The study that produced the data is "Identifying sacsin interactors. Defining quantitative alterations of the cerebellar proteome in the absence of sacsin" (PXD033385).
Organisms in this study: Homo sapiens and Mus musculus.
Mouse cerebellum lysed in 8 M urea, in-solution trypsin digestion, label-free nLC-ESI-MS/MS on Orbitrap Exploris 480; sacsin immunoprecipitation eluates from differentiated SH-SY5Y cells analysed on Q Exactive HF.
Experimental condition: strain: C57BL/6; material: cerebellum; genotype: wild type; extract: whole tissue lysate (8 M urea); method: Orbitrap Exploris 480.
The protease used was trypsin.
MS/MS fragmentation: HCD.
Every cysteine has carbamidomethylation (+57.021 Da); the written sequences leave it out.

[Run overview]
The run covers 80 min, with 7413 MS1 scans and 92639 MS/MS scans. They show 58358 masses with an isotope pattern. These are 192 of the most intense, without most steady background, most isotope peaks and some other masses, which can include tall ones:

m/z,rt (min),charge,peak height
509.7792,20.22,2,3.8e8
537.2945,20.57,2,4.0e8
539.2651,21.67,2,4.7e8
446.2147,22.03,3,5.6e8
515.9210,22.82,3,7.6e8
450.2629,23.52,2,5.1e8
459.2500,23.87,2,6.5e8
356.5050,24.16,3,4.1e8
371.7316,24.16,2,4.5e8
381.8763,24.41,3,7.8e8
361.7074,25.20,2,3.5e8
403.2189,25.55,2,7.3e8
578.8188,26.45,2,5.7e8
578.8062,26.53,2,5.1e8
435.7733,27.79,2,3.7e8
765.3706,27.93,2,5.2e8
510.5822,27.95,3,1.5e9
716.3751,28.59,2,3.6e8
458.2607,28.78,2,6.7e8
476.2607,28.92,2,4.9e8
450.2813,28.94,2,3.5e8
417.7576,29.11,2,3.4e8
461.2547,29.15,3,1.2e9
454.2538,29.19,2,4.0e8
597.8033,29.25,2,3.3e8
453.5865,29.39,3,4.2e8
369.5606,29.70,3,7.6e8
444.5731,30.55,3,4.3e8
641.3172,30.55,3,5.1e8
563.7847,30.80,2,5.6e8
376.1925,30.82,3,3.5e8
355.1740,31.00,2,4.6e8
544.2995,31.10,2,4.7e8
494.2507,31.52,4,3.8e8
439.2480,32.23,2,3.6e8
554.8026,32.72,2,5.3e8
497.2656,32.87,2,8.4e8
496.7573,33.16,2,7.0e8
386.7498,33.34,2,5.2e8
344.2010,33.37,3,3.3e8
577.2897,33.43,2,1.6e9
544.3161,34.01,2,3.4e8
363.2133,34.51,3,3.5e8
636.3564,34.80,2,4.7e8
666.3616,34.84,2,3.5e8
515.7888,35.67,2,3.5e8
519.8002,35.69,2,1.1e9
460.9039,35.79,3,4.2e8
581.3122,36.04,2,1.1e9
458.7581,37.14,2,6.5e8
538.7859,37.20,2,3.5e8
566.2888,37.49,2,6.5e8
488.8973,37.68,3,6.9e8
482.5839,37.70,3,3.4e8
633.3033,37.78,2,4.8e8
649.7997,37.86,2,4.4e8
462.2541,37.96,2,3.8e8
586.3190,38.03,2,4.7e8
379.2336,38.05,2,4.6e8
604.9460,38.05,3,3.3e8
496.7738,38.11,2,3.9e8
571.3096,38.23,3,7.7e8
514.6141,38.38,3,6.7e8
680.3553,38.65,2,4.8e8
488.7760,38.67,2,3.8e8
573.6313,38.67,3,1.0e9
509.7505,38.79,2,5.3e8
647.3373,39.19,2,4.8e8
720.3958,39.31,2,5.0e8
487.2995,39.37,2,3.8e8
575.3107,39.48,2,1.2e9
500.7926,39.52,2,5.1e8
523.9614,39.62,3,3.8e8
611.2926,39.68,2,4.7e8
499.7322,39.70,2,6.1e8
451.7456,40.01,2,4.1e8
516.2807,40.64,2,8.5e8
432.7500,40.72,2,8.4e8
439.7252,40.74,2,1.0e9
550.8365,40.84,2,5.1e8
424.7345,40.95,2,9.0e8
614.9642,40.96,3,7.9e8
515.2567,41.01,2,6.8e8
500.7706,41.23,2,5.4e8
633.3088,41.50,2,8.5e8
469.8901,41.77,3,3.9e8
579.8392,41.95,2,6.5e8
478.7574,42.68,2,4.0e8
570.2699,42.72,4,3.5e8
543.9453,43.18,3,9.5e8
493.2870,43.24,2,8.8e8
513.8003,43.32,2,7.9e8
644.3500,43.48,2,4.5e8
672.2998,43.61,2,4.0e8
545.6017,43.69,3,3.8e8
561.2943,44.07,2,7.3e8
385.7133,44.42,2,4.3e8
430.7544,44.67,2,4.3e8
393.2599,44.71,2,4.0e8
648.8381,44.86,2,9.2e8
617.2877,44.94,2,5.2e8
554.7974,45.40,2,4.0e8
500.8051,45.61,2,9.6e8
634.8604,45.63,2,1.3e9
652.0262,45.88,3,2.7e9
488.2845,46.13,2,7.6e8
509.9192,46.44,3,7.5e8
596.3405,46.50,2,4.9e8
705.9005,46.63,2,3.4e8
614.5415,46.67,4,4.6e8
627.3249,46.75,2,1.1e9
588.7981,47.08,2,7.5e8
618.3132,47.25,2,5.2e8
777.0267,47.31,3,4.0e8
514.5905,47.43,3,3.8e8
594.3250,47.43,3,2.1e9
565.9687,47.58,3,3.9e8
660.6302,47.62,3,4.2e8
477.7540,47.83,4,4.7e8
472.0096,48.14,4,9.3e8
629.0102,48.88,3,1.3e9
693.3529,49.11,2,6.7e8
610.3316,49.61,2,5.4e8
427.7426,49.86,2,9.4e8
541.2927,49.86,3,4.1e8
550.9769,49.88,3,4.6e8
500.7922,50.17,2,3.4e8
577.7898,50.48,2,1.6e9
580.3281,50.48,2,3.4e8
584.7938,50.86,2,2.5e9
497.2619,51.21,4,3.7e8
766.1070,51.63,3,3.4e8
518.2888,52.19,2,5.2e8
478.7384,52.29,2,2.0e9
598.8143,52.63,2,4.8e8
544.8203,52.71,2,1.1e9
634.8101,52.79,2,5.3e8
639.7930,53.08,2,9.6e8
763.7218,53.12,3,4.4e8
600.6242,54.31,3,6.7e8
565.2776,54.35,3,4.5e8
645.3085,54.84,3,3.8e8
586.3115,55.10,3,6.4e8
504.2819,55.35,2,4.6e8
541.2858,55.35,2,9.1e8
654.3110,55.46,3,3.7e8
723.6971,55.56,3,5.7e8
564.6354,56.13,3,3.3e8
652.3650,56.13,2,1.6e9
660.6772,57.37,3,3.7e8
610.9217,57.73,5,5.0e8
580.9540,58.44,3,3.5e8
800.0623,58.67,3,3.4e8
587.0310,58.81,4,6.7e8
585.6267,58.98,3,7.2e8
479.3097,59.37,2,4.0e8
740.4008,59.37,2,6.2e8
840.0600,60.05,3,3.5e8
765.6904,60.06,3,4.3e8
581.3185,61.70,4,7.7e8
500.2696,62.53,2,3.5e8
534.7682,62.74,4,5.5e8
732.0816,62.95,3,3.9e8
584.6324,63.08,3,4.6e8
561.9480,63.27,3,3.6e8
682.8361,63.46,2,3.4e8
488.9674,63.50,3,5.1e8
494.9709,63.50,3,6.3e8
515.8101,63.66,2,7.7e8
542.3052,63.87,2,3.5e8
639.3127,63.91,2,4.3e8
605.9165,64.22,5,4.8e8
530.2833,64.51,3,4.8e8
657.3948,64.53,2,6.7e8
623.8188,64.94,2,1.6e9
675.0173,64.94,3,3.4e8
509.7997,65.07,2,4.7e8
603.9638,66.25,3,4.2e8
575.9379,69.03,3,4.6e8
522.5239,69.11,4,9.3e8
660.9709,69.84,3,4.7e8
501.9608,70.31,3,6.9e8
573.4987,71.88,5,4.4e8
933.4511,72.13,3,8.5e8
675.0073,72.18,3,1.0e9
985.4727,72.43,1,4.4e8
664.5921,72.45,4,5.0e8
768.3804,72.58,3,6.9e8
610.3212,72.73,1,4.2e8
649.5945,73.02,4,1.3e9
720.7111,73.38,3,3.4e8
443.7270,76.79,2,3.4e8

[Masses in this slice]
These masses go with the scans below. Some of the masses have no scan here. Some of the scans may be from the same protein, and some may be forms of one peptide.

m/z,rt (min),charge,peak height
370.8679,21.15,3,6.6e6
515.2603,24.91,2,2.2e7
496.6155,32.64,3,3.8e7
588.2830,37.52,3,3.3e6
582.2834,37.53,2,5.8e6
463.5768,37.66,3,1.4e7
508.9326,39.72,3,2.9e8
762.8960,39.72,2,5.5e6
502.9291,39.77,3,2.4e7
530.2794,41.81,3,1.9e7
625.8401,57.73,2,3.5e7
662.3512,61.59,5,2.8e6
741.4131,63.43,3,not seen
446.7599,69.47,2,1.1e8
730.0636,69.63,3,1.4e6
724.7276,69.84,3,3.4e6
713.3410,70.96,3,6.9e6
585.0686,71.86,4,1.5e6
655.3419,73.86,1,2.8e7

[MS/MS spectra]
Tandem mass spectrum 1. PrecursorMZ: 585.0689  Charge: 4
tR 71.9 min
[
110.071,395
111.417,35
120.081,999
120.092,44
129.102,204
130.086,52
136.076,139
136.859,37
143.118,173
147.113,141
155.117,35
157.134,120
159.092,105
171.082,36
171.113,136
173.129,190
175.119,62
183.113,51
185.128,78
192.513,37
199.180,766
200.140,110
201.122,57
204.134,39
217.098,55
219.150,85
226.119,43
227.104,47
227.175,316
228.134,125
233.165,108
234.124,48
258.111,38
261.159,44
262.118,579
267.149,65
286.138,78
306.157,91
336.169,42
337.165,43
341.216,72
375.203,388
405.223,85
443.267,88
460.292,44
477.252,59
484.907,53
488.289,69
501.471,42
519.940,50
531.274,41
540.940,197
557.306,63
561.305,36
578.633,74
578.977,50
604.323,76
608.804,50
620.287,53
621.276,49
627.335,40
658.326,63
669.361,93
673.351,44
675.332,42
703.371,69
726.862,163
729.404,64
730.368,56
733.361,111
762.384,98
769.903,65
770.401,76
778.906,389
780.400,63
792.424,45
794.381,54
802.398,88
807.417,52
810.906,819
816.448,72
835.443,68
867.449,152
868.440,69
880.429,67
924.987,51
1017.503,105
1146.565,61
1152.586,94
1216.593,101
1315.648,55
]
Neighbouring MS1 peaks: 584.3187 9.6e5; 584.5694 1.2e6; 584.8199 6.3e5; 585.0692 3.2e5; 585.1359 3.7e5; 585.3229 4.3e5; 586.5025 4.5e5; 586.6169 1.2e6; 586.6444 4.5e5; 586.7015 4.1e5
Peak annotations: y(1) (175.119); y(5) (620.287); y(6) (733.361); y(7) (880.429); y(8) (1017.503); y(10) (1216.593); y(10)^2+ (608.804); y(11) (1315.648); y(11)^2+ (658.326); y(12)^2+ (726.862); y(12)^3+ (484.907); y(13)^2+ (762.384); y(14)^2+ (810.906); y(14)^3+ (540.940); y(15)^2+ (867.449); y(15)^3+ (578.633); y(18)^3+ (703.371); b(2) (227.175); b(4) (488.289); y(10)-CH4SO (1152.586); y(14)-CH4SO^2+ (778.906); y(14)-NH3^2+ (802.398); a(2) (199.180); a(4) (460.292); internal VA-CO (143.118); internal VA (171.113); internal NL-CO (200.140); internal NL (228.134); internal LF-CO (233.165); internal FN-CO (234.124); internal LF (261.159); internal FN (262.118); internal PAH (306.157); internal AQH (337.165); internal NLL (341.216); internal LFN (375.203); internal PAHV (405.223); internal PAHVAQ (604.323); imm(H) (110.071); imm(F) (120.081)
Interpretation: ILFNLLPAHVAQHFLM(ox)SNPR with an M+3 precursor, probability 0.90; alternatively ILFNLLPAHVAQHFLMSNP(ox)R with an M+3 precursor, probability 0.05
Same sequence; the site is what is uncertain.

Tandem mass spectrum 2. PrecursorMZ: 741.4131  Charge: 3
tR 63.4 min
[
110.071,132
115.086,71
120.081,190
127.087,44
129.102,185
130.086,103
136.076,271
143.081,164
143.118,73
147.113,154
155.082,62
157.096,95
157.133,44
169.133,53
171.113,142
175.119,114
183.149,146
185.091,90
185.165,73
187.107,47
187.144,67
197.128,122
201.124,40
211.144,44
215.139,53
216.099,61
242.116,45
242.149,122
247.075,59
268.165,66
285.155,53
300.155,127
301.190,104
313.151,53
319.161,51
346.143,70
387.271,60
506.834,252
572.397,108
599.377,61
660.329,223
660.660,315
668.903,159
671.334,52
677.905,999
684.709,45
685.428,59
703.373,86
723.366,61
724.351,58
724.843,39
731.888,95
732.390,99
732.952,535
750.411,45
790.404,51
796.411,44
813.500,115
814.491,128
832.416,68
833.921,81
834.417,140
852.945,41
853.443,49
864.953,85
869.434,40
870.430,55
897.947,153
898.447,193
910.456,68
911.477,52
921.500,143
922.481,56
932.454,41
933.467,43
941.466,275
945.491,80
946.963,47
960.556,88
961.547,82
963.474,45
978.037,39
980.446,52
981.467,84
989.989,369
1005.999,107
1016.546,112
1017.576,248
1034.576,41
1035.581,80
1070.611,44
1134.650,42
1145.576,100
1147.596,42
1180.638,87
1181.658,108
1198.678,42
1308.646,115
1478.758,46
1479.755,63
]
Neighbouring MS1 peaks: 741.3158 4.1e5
Peak annotations: y(1) (147.113); y(5) (599.377); y(9) (1070.611); y(10) (1198.678); y(15)^2+ (864.953); y(16)^2+ (921.500); y(17)^2+ (978.037); y(18)^3+ (684.709); b(2) (171.113); b(3) (268.165); b(9) (911.477); y(1)-H2O (129.102); y(1)-NH3 (130.086); a(2) (143.118)
Interpretation: IGPILDNSTLQS(fo)EVKPILEK, probability 0.40

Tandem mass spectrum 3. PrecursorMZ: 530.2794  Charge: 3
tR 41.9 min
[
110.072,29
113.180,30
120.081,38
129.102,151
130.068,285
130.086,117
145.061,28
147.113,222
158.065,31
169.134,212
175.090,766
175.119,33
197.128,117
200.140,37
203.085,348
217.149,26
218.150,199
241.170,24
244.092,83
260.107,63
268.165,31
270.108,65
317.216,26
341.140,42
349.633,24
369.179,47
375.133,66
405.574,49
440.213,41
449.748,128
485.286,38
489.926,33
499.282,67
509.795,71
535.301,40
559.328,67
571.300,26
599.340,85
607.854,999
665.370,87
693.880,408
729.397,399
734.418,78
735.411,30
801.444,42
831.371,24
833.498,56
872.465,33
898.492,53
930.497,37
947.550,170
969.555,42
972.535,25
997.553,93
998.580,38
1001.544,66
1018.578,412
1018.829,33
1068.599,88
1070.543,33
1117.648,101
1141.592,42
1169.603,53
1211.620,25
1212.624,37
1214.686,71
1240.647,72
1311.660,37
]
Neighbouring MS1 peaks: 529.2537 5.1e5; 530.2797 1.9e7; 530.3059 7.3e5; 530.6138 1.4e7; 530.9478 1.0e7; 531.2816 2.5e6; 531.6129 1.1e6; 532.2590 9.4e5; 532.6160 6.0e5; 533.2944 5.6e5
Peak annotations: y(1) (147.113); y(2) (218.150); y(3) (317.216); y(7) (833.498); y(8) (947.550); y(9) (1018.578); y(9)^2+ (509.795); y(10) (1117.648); y(10)^2+ (559.328); y(11)^2+ (607.854); y(12)^2+ (665.370); y(13)^2+ (693.880); y(14)^2+ (729.397); b(2) (203.085); b(3) (260.107); b(4) (375.133); y(1)-H2O (129.102); y(1)-NH3 (130.086); y(2)-H2O (200.140); y(9)-NH3 (1001.544); y(11)-NH3^2+ (599.340); a(2) (175.090); internal PV-CO (169.134); internal PV (197.128); internal AGD (244.092); internal PVA (268.165); internal GDP (270.108); internal GDPV (369.179); imm(F) (120.081)
Interpretation: MAGDPVANVRFNVAK, probability 0.99

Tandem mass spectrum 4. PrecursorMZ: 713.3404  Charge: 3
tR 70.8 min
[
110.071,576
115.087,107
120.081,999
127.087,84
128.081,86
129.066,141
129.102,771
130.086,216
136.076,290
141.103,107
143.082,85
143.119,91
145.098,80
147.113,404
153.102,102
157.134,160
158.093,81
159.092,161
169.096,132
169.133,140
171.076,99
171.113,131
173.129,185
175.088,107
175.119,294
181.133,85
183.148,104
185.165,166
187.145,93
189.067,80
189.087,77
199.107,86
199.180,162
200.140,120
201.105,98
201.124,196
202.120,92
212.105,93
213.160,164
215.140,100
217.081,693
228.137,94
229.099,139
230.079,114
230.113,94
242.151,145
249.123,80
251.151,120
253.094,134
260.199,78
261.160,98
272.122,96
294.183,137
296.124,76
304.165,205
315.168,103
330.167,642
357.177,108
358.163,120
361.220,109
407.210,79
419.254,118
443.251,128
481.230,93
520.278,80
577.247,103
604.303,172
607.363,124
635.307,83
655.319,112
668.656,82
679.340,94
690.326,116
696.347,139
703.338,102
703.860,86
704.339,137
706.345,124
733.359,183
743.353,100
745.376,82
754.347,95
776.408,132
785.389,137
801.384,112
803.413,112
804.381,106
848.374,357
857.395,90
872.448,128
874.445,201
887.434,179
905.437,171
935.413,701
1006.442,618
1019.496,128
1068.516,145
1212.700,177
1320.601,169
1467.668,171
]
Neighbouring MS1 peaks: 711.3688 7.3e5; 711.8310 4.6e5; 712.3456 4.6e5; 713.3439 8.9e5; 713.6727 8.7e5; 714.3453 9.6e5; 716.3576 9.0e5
Peak annotations: y(1) (175.119); y(3) (361.220); y(5) (604.303); y(6) (733.359); y(7) (848.374); y(8) (935.413); y(9) (1006.442); y(12) (1320.601); y(13) (1467.668); b(2) (217.081); b(3) (330.167); b(4) (443.251); b(8) (905.437); b(9) (1019.496); y(1)-NH3 (158.093); y(4)-NH3^2+ (230.113); b(8)-H2O (887.434); a(2) (189.087); internal SNL (315.168); internal PMFSN (577.247); internal PMFSNL (690.326); imm(F) (120.081)
Interpretation: SEIIPMFSNLASDEQDSVR, probability 0.99

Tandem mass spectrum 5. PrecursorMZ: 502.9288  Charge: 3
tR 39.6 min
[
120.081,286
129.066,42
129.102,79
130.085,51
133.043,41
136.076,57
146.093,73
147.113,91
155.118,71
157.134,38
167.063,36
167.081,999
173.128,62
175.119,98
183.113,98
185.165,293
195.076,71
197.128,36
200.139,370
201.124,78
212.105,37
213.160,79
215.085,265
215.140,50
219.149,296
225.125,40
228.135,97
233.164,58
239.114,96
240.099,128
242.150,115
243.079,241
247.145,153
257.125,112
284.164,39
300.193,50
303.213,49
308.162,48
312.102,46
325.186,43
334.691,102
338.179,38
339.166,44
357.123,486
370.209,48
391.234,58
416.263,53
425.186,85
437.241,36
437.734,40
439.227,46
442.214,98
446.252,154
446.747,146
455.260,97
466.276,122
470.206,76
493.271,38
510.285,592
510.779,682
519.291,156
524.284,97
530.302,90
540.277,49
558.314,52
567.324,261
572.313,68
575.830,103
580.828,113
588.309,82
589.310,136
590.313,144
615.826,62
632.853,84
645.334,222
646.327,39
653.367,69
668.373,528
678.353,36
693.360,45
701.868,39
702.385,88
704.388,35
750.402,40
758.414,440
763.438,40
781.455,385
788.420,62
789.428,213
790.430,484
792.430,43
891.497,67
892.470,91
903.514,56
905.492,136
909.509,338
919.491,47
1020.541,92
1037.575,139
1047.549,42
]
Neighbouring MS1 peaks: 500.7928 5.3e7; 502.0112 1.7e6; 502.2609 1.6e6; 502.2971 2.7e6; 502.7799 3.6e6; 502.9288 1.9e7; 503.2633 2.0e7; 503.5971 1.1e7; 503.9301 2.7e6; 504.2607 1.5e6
Peak annotations: y(1) (147.113); y(2) (303.213); y(3) (466.276); y(4) (567.324); y(4)^2+ (284.164); y(5) (668.373); y(5)^2+ (334.691); y(6) (781.455); y(6)^2+ (391.234); y(7) (909.509); y(7)^2+ (455.260); y(8) (1037.575); y(8)^2+ (519.291); y(9)^2+ (575.830); y(10)^2+ (632.853); b(2) (243.079); b(3) (357.123); b(4) (470.206); y(1)-H2O (129.102); y(1)-NH3 (130.085); y(3)-NH3^2+ (225.125); y(6)-H2O (763.438); y(7)-H2O (891.497); y(7)-H2O^2+ (446.252); y(7)-NH3^2+ (446.747); y(8)-NH3 (1020.541); y(8)-H2O^2+ (510.285); y(8)-NH3^2+ (510.779); a(2) (215.085); a(4) (442.214); internal LT-H2O (197.128); internal NI-CO (200.139); internal LT (215.140); internal NI (228.135); internal IQ (242.150); internal QQ (257.125); internal IQQ (370.209); imm(Y) (136.076)
Interpretation: (pyro)-EMNIQQLTTYRK, probability 0.75

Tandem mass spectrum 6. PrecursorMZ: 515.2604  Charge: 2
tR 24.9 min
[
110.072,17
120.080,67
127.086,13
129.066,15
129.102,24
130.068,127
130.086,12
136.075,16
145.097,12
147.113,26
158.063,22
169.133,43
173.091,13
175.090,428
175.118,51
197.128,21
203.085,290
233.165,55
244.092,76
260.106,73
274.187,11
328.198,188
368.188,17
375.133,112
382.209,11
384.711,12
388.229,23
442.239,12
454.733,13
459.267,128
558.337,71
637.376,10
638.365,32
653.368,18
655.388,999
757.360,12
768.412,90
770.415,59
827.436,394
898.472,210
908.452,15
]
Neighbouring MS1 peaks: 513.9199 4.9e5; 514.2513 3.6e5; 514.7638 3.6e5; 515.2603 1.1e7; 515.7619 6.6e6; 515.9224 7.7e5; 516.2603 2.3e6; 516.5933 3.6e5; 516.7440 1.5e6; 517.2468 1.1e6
Compared with scan 3, the neutral mass is about 559.31 Da lighter. Shared peaks include that scan's b(2), b(3) and b(4). Moved by the same mass, divided by the ion's charge: scan 3's y(7) to 274.187 (y(2) here), y(8) to 388.229 (y(3) here), y(9) to 459.267 (y(4) here), y(10) to 558.337 (y(5) here), y(11)^2+ to 328.198 (y(6)^2+ here).
Peak annotations: y(1) (175.118); y(2) (274.187); y(3) (388.229); y(4) (459.267); y(5) (558.337); y(6) (655.388); y(6)^2+ (328.198); y(7) (770.415); y(8) (827.436); y(9) (898.472); b(2) (203.085); b(3) (260.106); b(4) (375.133); y(4)-NH3 (442.239); y(6)-NH3 (638.365); a(2) (175.090); internal AG (129.066); internal PV-CO (169.133); internal PV (197.128); internal AGD (244.092); internal PVAN (382.209)
Interpretation: MAGDPVANVR, probability 0.99

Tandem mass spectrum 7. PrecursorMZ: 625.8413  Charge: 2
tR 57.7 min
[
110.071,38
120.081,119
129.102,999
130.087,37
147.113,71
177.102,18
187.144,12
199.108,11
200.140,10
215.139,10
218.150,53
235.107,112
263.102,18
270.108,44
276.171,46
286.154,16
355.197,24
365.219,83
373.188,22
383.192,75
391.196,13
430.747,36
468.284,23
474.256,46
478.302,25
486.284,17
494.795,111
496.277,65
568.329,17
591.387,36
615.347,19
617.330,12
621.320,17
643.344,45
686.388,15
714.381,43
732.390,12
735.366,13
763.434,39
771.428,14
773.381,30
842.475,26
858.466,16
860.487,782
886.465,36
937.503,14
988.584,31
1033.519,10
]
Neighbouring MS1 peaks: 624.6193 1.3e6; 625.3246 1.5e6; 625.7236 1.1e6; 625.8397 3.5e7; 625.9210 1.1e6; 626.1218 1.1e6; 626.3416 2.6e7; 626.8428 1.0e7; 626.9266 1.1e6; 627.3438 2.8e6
Peak annotations: y(1) (147.113); y(2) (218.150); y(3) (365.219); y(4) (478.302); y(5) (591.387); y(7) (763.434); y(8) (860.487); y(8)^2+ (430.747); y(9) (988.584); y(9)^2+ (494.795); y(10)^2+ (568.329); b(2) (263.102); b(3) (391.196); b(7) (773.381); b(8) (886.465); y(1)-H2O (129.102); y(1)-NH3 (130.087); y(2)-H2O (200.140); y(8)-H2O (842.475); y(9)-NH3^2+ (486.284); b(3)-H2O (373.188); a(2) (235.107); a(8) (858.466); p-NH3^2+ (617.330); internal PGD (270.108); internal FK (276.171); internal PGDL (383.192); internal PGDLI (496.277); internal PGDLIF (643.344); imm(F) (120.081)
Interpretation: DFKPGDLIFAK, probability 0.99

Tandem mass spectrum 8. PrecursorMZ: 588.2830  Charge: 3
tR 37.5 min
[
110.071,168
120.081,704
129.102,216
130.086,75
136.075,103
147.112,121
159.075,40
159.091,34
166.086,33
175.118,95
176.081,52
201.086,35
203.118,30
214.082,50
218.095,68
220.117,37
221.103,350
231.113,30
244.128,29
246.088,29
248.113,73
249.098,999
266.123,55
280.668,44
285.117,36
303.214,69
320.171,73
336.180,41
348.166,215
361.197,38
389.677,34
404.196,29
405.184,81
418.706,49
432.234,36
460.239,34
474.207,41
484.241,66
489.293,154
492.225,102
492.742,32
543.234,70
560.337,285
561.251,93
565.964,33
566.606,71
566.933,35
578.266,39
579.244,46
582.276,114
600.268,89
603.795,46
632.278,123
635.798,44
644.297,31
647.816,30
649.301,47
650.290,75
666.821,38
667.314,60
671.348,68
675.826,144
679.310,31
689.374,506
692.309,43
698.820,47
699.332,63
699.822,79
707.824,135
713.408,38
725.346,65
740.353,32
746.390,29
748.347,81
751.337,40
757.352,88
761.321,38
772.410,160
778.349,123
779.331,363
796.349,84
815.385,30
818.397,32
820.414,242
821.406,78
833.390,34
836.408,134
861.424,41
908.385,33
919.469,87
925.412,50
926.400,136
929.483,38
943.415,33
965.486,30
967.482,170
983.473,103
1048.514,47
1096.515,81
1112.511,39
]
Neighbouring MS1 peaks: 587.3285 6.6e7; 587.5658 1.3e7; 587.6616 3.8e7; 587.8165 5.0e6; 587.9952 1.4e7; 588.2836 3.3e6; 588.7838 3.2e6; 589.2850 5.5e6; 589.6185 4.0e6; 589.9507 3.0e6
Peak annotations: y(1) (147.112); y(2) (303.214); y(3) (489.293); y(4) (560.337); y(4)^2+ (280.668); y(5) (689.374); y(6) (820.414); y(7) (967.482); y(7)^2+ (484.241); y(8) (1096.515); y(12)^2+ (699.822); b(2) (266.123); b(7) (667.314); b(8) (796.349); b(9) (943.415); y(1)-H2O (129.102); y(1)-NH3 (130.086); y(5)-H2O^2+ (336.180); y(13)-H2O^2+ (740.353); b(2)-H2O (248.113); b(2)-NH3 (249.098); b(3)-NH3 (348.166); b(4)-NH3 (405.184); b(5)-NH3 (492.225); b(6)-H2O (578.266); b(6)-NH3 (579.244); b(7)-H2O (649.301); b(7)-NH3 (650.290); b(8)-H2O (778.349); b(8)-NH3 (779.331); b(8)-H2O^2+ (389.677); b(9)-H2O (925.412); b(9)-NH3 (926.400); p-H2O^3+ (582.276); internal SA (159.075); internal AE (201.086); internal VGS (244.128); imm(H) (110.071); imm(F) (120.081); imm(W) (159.091)
Interpretation: QHVGSSAEFMEAWRK, probability 0.99

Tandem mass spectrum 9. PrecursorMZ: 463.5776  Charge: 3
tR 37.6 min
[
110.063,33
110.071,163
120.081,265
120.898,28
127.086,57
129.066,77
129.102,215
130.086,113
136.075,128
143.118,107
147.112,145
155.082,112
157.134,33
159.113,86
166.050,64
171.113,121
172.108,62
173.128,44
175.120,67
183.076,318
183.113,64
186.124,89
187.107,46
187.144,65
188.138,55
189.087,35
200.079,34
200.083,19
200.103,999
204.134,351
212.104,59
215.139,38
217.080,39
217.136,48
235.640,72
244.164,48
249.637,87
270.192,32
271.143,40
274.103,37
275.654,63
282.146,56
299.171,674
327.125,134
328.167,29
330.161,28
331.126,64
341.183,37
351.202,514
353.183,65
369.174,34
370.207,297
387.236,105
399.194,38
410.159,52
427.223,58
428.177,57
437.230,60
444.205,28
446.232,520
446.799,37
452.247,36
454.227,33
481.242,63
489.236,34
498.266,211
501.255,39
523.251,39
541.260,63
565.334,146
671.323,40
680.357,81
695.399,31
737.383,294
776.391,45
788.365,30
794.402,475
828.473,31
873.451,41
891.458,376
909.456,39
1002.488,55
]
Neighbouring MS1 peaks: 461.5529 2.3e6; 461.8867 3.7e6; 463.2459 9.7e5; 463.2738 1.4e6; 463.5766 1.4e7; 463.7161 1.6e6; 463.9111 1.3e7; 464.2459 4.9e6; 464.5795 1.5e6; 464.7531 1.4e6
Peak annotations: y(1) (147.112); y(2) (204.134); y(3) (351.202); y(5) (565.334); y(6) (680.357); y(7) (737.383); y(8) (794.402); y(9) (891.458); y(9)^2+ (446.232); b(2) (200.103); b(3) (299.171); b(4) (370.207); b(5) (498.266); y(1)-H2O (129.102); y(1)-NH3 (130.086); y(2)-H2O (186.124); y(2)-NH3 (187.107); y(8)-H2O (776.391); y(9)-H2O (873.451); y(9)-H2O^2+ (437.230); y(10)-NH3 (1002.488); y(10)-H2O^2+ (501.255); b(2)-NH3 (183.076); b(3)-NH3 (282.146); b(4)-NH3 (353.183); b(5)-NH3 (481.242); a(2) (172.108); internal PG-CO (127.086); internal VA-CO (143.118); internal PG (155.082); internal VA (171.113); internal TI-CO (187.144); internal DT-CO (189.087); internal PGG (212.104); internal TI (215.139); internal DT (217.080); internal GDT (274.103); internal GGDT (331.126); internal PGGDT (428.177); internal PGGDTI (541.260); imm(F) (120.081)
Interpretation: AQVAQPGGDTIFGK, probability 0.99

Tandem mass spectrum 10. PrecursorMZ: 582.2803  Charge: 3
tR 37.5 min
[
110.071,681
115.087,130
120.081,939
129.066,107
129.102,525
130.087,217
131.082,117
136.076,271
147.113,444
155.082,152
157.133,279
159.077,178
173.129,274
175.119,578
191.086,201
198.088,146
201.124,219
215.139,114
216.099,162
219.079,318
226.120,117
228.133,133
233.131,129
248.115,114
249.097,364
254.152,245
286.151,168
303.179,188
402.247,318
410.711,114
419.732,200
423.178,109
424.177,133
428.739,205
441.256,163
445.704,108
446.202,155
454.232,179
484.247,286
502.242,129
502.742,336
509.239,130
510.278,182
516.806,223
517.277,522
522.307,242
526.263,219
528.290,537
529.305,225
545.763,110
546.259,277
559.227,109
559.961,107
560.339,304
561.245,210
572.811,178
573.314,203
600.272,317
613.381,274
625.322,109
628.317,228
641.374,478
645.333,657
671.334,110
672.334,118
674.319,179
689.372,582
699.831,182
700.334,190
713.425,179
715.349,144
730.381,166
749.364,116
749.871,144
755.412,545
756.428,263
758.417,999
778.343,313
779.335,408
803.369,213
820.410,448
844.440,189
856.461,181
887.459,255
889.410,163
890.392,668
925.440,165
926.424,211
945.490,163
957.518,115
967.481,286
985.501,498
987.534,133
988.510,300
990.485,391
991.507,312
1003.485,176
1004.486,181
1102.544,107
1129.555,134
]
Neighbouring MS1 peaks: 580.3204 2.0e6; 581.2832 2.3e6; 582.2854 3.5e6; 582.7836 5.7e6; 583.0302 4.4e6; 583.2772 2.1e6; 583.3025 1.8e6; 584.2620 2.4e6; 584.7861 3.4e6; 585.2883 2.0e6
Peak annotations: y(1) (147.113); y(4) (560.339); y(5) (689.372); y(6) (820.410); y(6)^2+ (410.711); y(7) (967.481); y(7)^2+ (484.247); b(5) (509.239); b(8) (778.343); y(1)-H2O (129.102); y(1)-NH3 (130.087); y(5)-NH3 (672.334); b(2)-H2O (248.115); b(2)-NH3 (249.097); b(6)-NH3 (561.245); imm(H) (110.071); imm(F) (120.081)
Interpretation: QHVGSS(-h2o)AEFMEAWRK, probability 0.20; alternatively QHVGS(-h2o)SAEFMEAWRK, probability 0.10
Same sequence; the site is what is uncertain.

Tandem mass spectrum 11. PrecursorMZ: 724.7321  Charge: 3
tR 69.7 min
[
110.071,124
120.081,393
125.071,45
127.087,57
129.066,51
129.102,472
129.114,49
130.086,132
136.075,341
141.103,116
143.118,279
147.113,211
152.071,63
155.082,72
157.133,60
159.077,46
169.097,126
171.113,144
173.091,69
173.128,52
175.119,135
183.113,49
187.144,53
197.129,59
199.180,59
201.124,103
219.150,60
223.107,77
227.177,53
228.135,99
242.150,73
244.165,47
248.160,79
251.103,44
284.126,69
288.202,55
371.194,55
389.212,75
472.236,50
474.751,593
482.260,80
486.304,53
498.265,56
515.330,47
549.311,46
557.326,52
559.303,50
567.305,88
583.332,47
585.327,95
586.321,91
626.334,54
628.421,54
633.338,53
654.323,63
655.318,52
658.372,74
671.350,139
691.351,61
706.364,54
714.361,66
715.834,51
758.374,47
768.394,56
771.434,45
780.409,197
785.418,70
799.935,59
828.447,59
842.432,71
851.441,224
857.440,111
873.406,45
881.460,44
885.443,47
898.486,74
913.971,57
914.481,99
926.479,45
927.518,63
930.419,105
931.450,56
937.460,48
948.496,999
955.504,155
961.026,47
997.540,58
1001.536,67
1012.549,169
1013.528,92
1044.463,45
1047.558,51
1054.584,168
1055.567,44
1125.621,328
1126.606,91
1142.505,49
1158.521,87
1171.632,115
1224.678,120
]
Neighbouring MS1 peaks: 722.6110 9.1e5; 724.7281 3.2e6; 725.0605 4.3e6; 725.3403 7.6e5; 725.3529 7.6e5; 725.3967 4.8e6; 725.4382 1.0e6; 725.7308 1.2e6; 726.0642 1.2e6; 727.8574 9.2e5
Peak annotations: y(1) (147.113); y(5) (633.338); y(6) (780.409); y(7) (851.441); y(8) (948.496); y(8)^2+ (474.751); y(9) (1047.558); y(18)^2+ (1001.536); b(2) (171.113); b(3) (228.135); b(6) (567.305); b(10) (1012.549); b(11) (1125.621); b(12) (1224.678); b(19)^2+ (1013.528); y(1)-H2O (129.102); y(1)-NH3 (130.086); b(6)-H2O (549.311); b(10)-NH3^2+ (498.265); a(2) (143.118); internal GP-CO (127.087); internal PA-CO (141.103); internal GP (155.082); internal PA (169.097); internal VP (197.129); internal GPE (284.126); internal PAFQNL (671.350); imm(F) (120.081)
Interpretation: AVGPEITKTDLVPAFQNLMK, probability 0.99
Probable co-eluting peptide: ITEQLIEAINNGDFEAYTK, charge 3, m/z 723.69; its peaks: y(2) (248.160); y(4) (482.260); b(5) (585.327); y(6) (758.374); b(8) (898.486); y(8) (930.419); y(9) (1044.463)

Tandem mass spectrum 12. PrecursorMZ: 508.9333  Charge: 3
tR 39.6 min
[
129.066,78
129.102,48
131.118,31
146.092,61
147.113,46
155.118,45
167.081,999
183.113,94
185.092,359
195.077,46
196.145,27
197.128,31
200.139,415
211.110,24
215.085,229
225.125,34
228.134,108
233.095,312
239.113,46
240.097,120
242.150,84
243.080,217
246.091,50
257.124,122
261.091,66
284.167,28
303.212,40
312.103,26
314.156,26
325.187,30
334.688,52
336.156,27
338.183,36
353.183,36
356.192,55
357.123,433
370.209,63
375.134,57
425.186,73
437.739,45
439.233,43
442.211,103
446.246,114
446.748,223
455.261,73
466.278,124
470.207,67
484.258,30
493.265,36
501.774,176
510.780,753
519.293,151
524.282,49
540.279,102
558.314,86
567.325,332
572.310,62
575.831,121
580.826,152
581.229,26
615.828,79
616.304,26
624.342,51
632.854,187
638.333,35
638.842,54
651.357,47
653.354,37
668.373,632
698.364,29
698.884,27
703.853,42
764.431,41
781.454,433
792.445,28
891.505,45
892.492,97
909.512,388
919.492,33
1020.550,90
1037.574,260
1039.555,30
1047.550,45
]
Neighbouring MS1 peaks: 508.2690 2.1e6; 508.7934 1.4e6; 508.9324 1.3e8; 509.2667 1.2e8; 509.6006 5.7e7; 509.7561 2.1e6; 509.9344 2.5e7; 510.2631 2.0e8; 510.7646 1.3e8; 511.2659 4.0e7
Peak annotations: y(1) (147.113); y(2) (303.212); y(3) (466.278); y(4) (567.325); y(4)^2+ (284.167); y(5) (668.373); y(5)^2+ (334.688); y(6) (781.454); y(7) (909.512); y(7)^2+ (455.261); y(8) (1037.574); y(8)^2+ (519.293); y(9)^2+ (575.831); y(10)^2+ (632.854); y(11)^2+ (698.364); b(2) (261.091); b(3) (375.134); y(1)-H2O (129.102); y(3)-NH3^2+ (225.125); y(5)-NH3 (651.357); y(6)-NH3 (764.431); y(7)-H2O (891.505); y(7)-NH3 (892.492); y(7)-NH3^2+ (446.748); y(8)-NH3 (1020.550); y(8)-NH3^2+ (510.780); y(10)-NH3^2+ (624.342); b(2)-H2O (243.080); b(3)-H2O (357.123); b(4)-H2O (470.207); a(2) (233.095); internal NI-CO (200.139); internal NI (228.134); internal IQ (242.150); internal MN (246.091); internal QQ (257.124); internal NIQ (356.192); internal IQQ (370.209)
Interpretation: EMNIQQLTTYRK, probability 0.99

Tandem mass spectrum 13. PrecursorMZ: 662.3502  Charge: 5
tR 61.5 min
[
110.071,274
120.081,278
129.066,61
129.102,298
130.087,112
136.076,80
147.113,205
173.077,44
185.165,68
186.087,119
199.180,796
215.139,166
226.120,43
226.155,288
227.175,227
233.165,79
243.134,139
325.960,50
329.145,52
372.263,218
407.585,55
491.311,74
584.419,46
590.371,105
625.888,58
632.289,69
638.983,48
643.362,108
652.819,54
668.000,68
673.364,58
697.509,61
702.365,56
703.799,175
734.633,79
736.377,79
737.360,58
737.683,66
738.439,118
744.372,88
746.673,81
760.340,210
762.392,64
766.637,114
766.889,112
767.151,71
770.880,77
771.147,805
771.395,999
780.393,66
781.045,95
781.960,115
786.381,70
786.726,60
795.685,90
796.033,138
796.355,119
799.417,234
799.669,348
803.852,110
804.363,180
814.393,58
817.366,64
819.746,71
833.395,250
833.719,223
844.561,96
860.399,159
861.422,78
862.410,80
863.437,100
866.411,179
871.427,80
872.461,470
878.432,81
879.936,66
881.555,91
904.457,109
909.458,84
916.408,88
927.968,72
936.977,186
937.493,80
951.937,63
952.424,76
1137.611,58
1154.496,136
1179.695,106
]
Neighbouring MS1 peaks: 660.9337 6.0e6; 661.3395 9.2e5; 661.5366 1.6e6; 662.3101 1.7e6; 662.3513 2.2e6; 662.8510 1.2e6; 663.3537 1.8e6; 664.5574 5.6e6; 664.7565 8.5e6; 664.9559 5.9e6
Peak annotations: y(1) (147.113); y(3) (372.263); y(5) (584.419); y(6) (697.509); y(7) (844.561); y(8)^2+ (491.311); y(10)^2+ (590.371); y(11)^2+ (625.888); y(13)^2+ (738.439); y(14)^2+ (781.960); y(17)^3+ (643.362); b(2) (227.175); y(1)-H2O (129.102); y(1)-NH3 (130.087); b(7)-H2O (871.427); a(2) (199.180); imm(H) (110.071); imm(F) (120.081)
Interpretation: IIFEDDRCLAFHDISPQAPTHFLVIPKK, probability 0.90

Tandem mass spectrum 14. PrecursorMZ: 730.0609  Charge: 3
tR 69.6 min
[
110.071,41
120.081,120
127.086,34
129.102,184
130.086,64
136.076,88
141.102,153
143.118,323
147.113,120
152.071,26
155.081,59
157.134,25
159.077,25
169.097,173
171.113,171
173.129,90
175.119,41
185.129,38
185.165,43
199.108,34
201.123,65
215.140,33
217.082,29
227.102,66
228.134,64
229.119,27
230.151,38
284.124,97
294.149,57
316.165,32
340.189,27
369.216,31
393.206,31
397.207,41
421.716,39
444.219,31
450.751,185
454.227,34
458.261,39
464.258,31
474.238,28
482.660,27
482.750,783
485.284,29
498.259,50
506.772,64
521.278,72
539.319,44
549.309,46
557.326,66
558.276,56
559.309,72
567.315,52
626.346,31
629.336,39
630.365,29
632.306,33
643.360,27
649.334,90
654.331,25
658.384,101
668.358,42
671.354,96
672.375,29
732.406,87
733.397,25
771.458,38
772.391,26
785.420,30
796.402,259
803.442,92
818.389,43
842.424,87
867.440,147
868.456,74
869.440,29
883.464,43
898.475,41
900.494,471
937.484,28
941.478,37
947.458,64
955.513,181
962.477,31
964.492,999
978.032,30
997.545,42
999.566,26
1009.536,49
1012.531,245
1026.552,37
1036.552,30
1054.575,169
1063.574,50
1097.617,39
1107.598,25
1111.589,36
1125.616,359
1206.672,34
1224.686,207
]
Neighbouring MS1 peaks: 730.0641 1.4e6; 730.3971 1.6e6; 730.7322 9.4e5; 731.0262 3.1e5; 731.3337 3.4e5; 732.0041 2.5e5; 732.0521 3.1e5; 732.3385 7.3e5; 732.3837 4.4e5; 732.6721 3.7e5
Compared with scan 11, the neutral mass is about 15.99 Da heavier. Shared peaks include scan 11's b(2), b(3), b(6), b(10), b(11), b(12) and y(1). Shifted by that mass, divided by the ion's charge: scan 11's y(5) to 649.334, y(6) to 796.402, y(7) to 867.440, y(8) to 964.492, y(8)^2+ to 482.750.
Peak annotations: y(1) (147.113); y(2) (294.149); y(4) (521.278); y(5) (649.334); y(6) (796.402); y(7) (867.440); y(8) (964.492); y(8)^2+ (482.750); y(18)^2+ (1009.536); b(2) (171.113); b(3) (228.134); b(5) (454.227); b(6) (567.315); b(7) (668.358); b(10) (1012.531); b(10)^2+ (506.772); b(11) (1125.616); b(12) (1224.686); y(1)-H2O (129.102); y(1)-NH3 (130.086); y(2)-CH4SO (230.151); y(5)-NH3 (632.306); y(6)-CH4SO (732.406); y(7)-CH4SO (803.442); y(8)-CH4SO (900.494); y(8)-NH3 (947.458); y(8)-CH4SO^2+ (450.751); y(8)-NH3^2+ (474.238); y(9)-CH4SO (999.566); b(6)-H2O (549.309); b(10)-NH3^2+ (498.259); b(11)-H2O (1107.598); b(12)-H2O (1206.672); a(2) (143.118); a(6) (539.319); a(11) (1097.617); internal GP-CO (127.086); internal PA-CO (141.102); internal GP (155.081); internal PA (169.097); internal PE-CO (199.108); internal DL-CO (201.123); internal IT (215.140); internal TD (217.082); internal PE (227.102); internal DL (229.119); internal GPE (284.124); internal PAF (316.165); internal PEI (340.189); internal GPEI (397.207); internal KTDL (458.261); internal PAFQNL (671.354); imm(F) (120.081)
Interpretation: AVGPEITKTDLVPAFQNLM(ox)K, probability 0.99

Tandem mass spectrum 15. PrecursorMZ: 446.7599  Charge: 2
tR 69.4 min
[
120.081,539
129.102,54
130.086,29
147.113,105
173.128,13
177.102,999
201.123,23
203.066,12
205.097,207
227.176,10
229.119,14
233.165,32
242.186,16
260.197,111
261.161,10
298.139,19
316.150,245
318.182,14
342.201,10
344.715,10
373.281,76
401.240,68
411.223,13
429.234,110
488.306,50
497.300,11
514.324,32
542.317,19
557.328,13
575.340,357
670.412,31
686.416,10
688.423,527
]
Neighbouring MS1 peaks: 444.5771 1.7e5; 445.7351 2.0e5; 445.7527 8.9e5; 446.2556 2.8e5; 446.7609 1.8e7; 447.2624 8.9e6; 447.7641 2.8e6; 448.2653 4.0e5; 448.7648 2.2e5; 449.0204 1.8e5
Peak annotations: y(1) (147.113); y(2) (260.197); y(3) (373.281); y(4) (488.306); y(5) (575.340); y(6) (688.423); y(6)^2+ (344.715); b(2) (205.097); b(3) (318.182); y(1)-H2O (129.102); y(1)-NH3 (130.086); y(2)-H2O (242.186); y(5)-H2O (557.328); y(6)-H2O (670.412); a(2) (177.102); internal LS-CO (173.128); internal LS (201.123); internal SD (203.066); internal LL (227.176); internal DL (229.119); internal FL-CO (233.165); internal FL (261.161); internal LSD-H2O (298.139); internal LSD (316.150); internal DLL (342.201); internal LSDL (429.234); imm(F) (120.081)
Interpretation: GFLSDLLK, probability 0.99

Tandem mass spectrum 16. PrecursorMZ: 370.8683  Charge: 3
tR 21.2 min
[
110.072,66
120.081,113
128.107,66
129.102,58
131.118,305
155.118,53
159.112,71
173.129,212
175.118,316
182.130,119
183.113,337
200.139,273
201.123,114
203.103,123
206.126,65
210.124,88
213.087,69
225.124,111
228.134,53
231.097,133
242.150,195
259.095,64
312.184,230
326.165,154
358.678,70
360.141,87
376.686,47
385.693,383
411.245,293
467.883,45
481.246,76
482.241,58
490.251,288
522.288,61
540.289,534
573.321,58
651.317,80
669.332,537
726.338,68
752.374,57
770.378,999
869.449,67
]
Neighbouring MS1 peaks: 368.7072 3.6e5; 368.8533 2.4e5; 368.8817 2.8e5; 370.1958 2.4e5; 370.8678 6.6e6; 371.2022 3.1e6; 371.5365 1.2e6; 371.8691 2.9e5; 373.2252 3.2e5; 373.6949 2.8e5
Peak annotations: y(1) (175.118); y(3) (411.245); y(3)^2+ (206.126); y(4) (540.289); y(5) (669.332); y(6) (770.378); y(6)^2+ (385.693); y(7) (869.449); b(2) (242.150); y(5)-H2O (651.317); y(5)-H2O^2+ (326.165); y(6)-H2O (752.374); y(6)-H2O^2+ (376.686); y(8)-H2O^2+ (490.251); b(2)-NH3 (225.124); internal VT-CO (173.129); internal VT-H2O (183.113); internal QV-CO (200.139); internal VT (201.123); internal TE-CO (203.103); internal TE-H2O (213.087); internal QV (228.134); internal TE (231.097); internal TEE (360.141); imm(H) (110.072)
Interpretation: IQVTEEVHR, probability 0.99

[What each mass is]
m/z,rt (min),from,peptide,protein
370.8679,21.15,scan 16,IQVTEEVHR,Adcy1
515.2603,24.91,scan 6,MAGDPVANVR,Ppp2r1a
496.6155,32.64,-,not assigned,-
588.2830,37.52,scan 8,QHVGSSAEFMEAWRK,Calb2
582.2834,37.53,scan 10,QHVGSS(-h2o)AEFMEAWRK (only a guess),"Calb2, if the peptide is right"
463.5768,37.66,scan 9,AQVAQPGGDTIFGK,Hint1
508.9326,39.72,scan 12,EMNIQQLTTYRK,Calb2
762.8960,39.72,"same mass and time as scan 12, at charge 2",EMNIQQLTTYRK,Calb2
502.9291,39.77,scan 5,(pyro)-EMNIQQLTTYRK (uncertain),"Calb2, if the peptide is right"
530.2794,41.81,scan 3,MAGDPVANVRFNVAK,Ppp2r1a
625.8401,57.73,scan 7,DFKPGDLIFAK,Psip1
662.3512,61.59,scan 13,IIFEDDRCLAFHDISPQAPTHFLVIPKK,Hint1
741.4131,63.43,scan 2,IGPILDNSTLQS(fo)EVKPILEK (only a guess),"Ppp2r1a, if the peptide is right"
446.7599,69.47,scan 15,GFLSDLLK,Calb2
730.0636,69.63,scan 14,AVGPEITKTDLVPAFQNLM(ox)K,Ppp2r1a
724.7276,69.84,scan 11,AVGPEITKTDLVPAFQNLMK,Ppp2r1a
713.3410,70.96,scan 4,SEIIPMFSNLASDEQDSVR,Ppp2r1a
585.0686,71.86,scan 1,ILFNLLPAHVAQHFLM(ox)SNPR with an M+3 precursor (site uncertain),Adcy1
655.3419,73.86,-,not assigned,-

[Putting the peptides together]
- Scans 1 and 16: 2 peptides of Adenylate cyclase type 1 (Adcy1, O88444). These scans cover residues 835-854 and 1017-1025 of its 1118 residues.
- Scans 3, 4, 6, 11 and 14: 4 peptides of Serine/threonine-protein phosphatase 2A 65 kDa regulatory subunit A alpha isoform (Ppp2r1a, Q76MZ3). These scans cover residues 203-221, 273-292 and 528-542 of its 589 residues. Scan 2 may belong here too.
- Scans 8, 12 and 15: 3 peptides of Calretinin (Calb2, Q08331). These scans cover residues 104-118, 134-141 and 234-245 of its 271 residues. Scans 5 and 10 may belong here too.
- Scans 9 and 13: 2 peptides of Adenosine 5'-monophosphoramidase HINT1 (Hint1, P70349). These scans cover residues 8-21 and 31-58 of its 126 residues.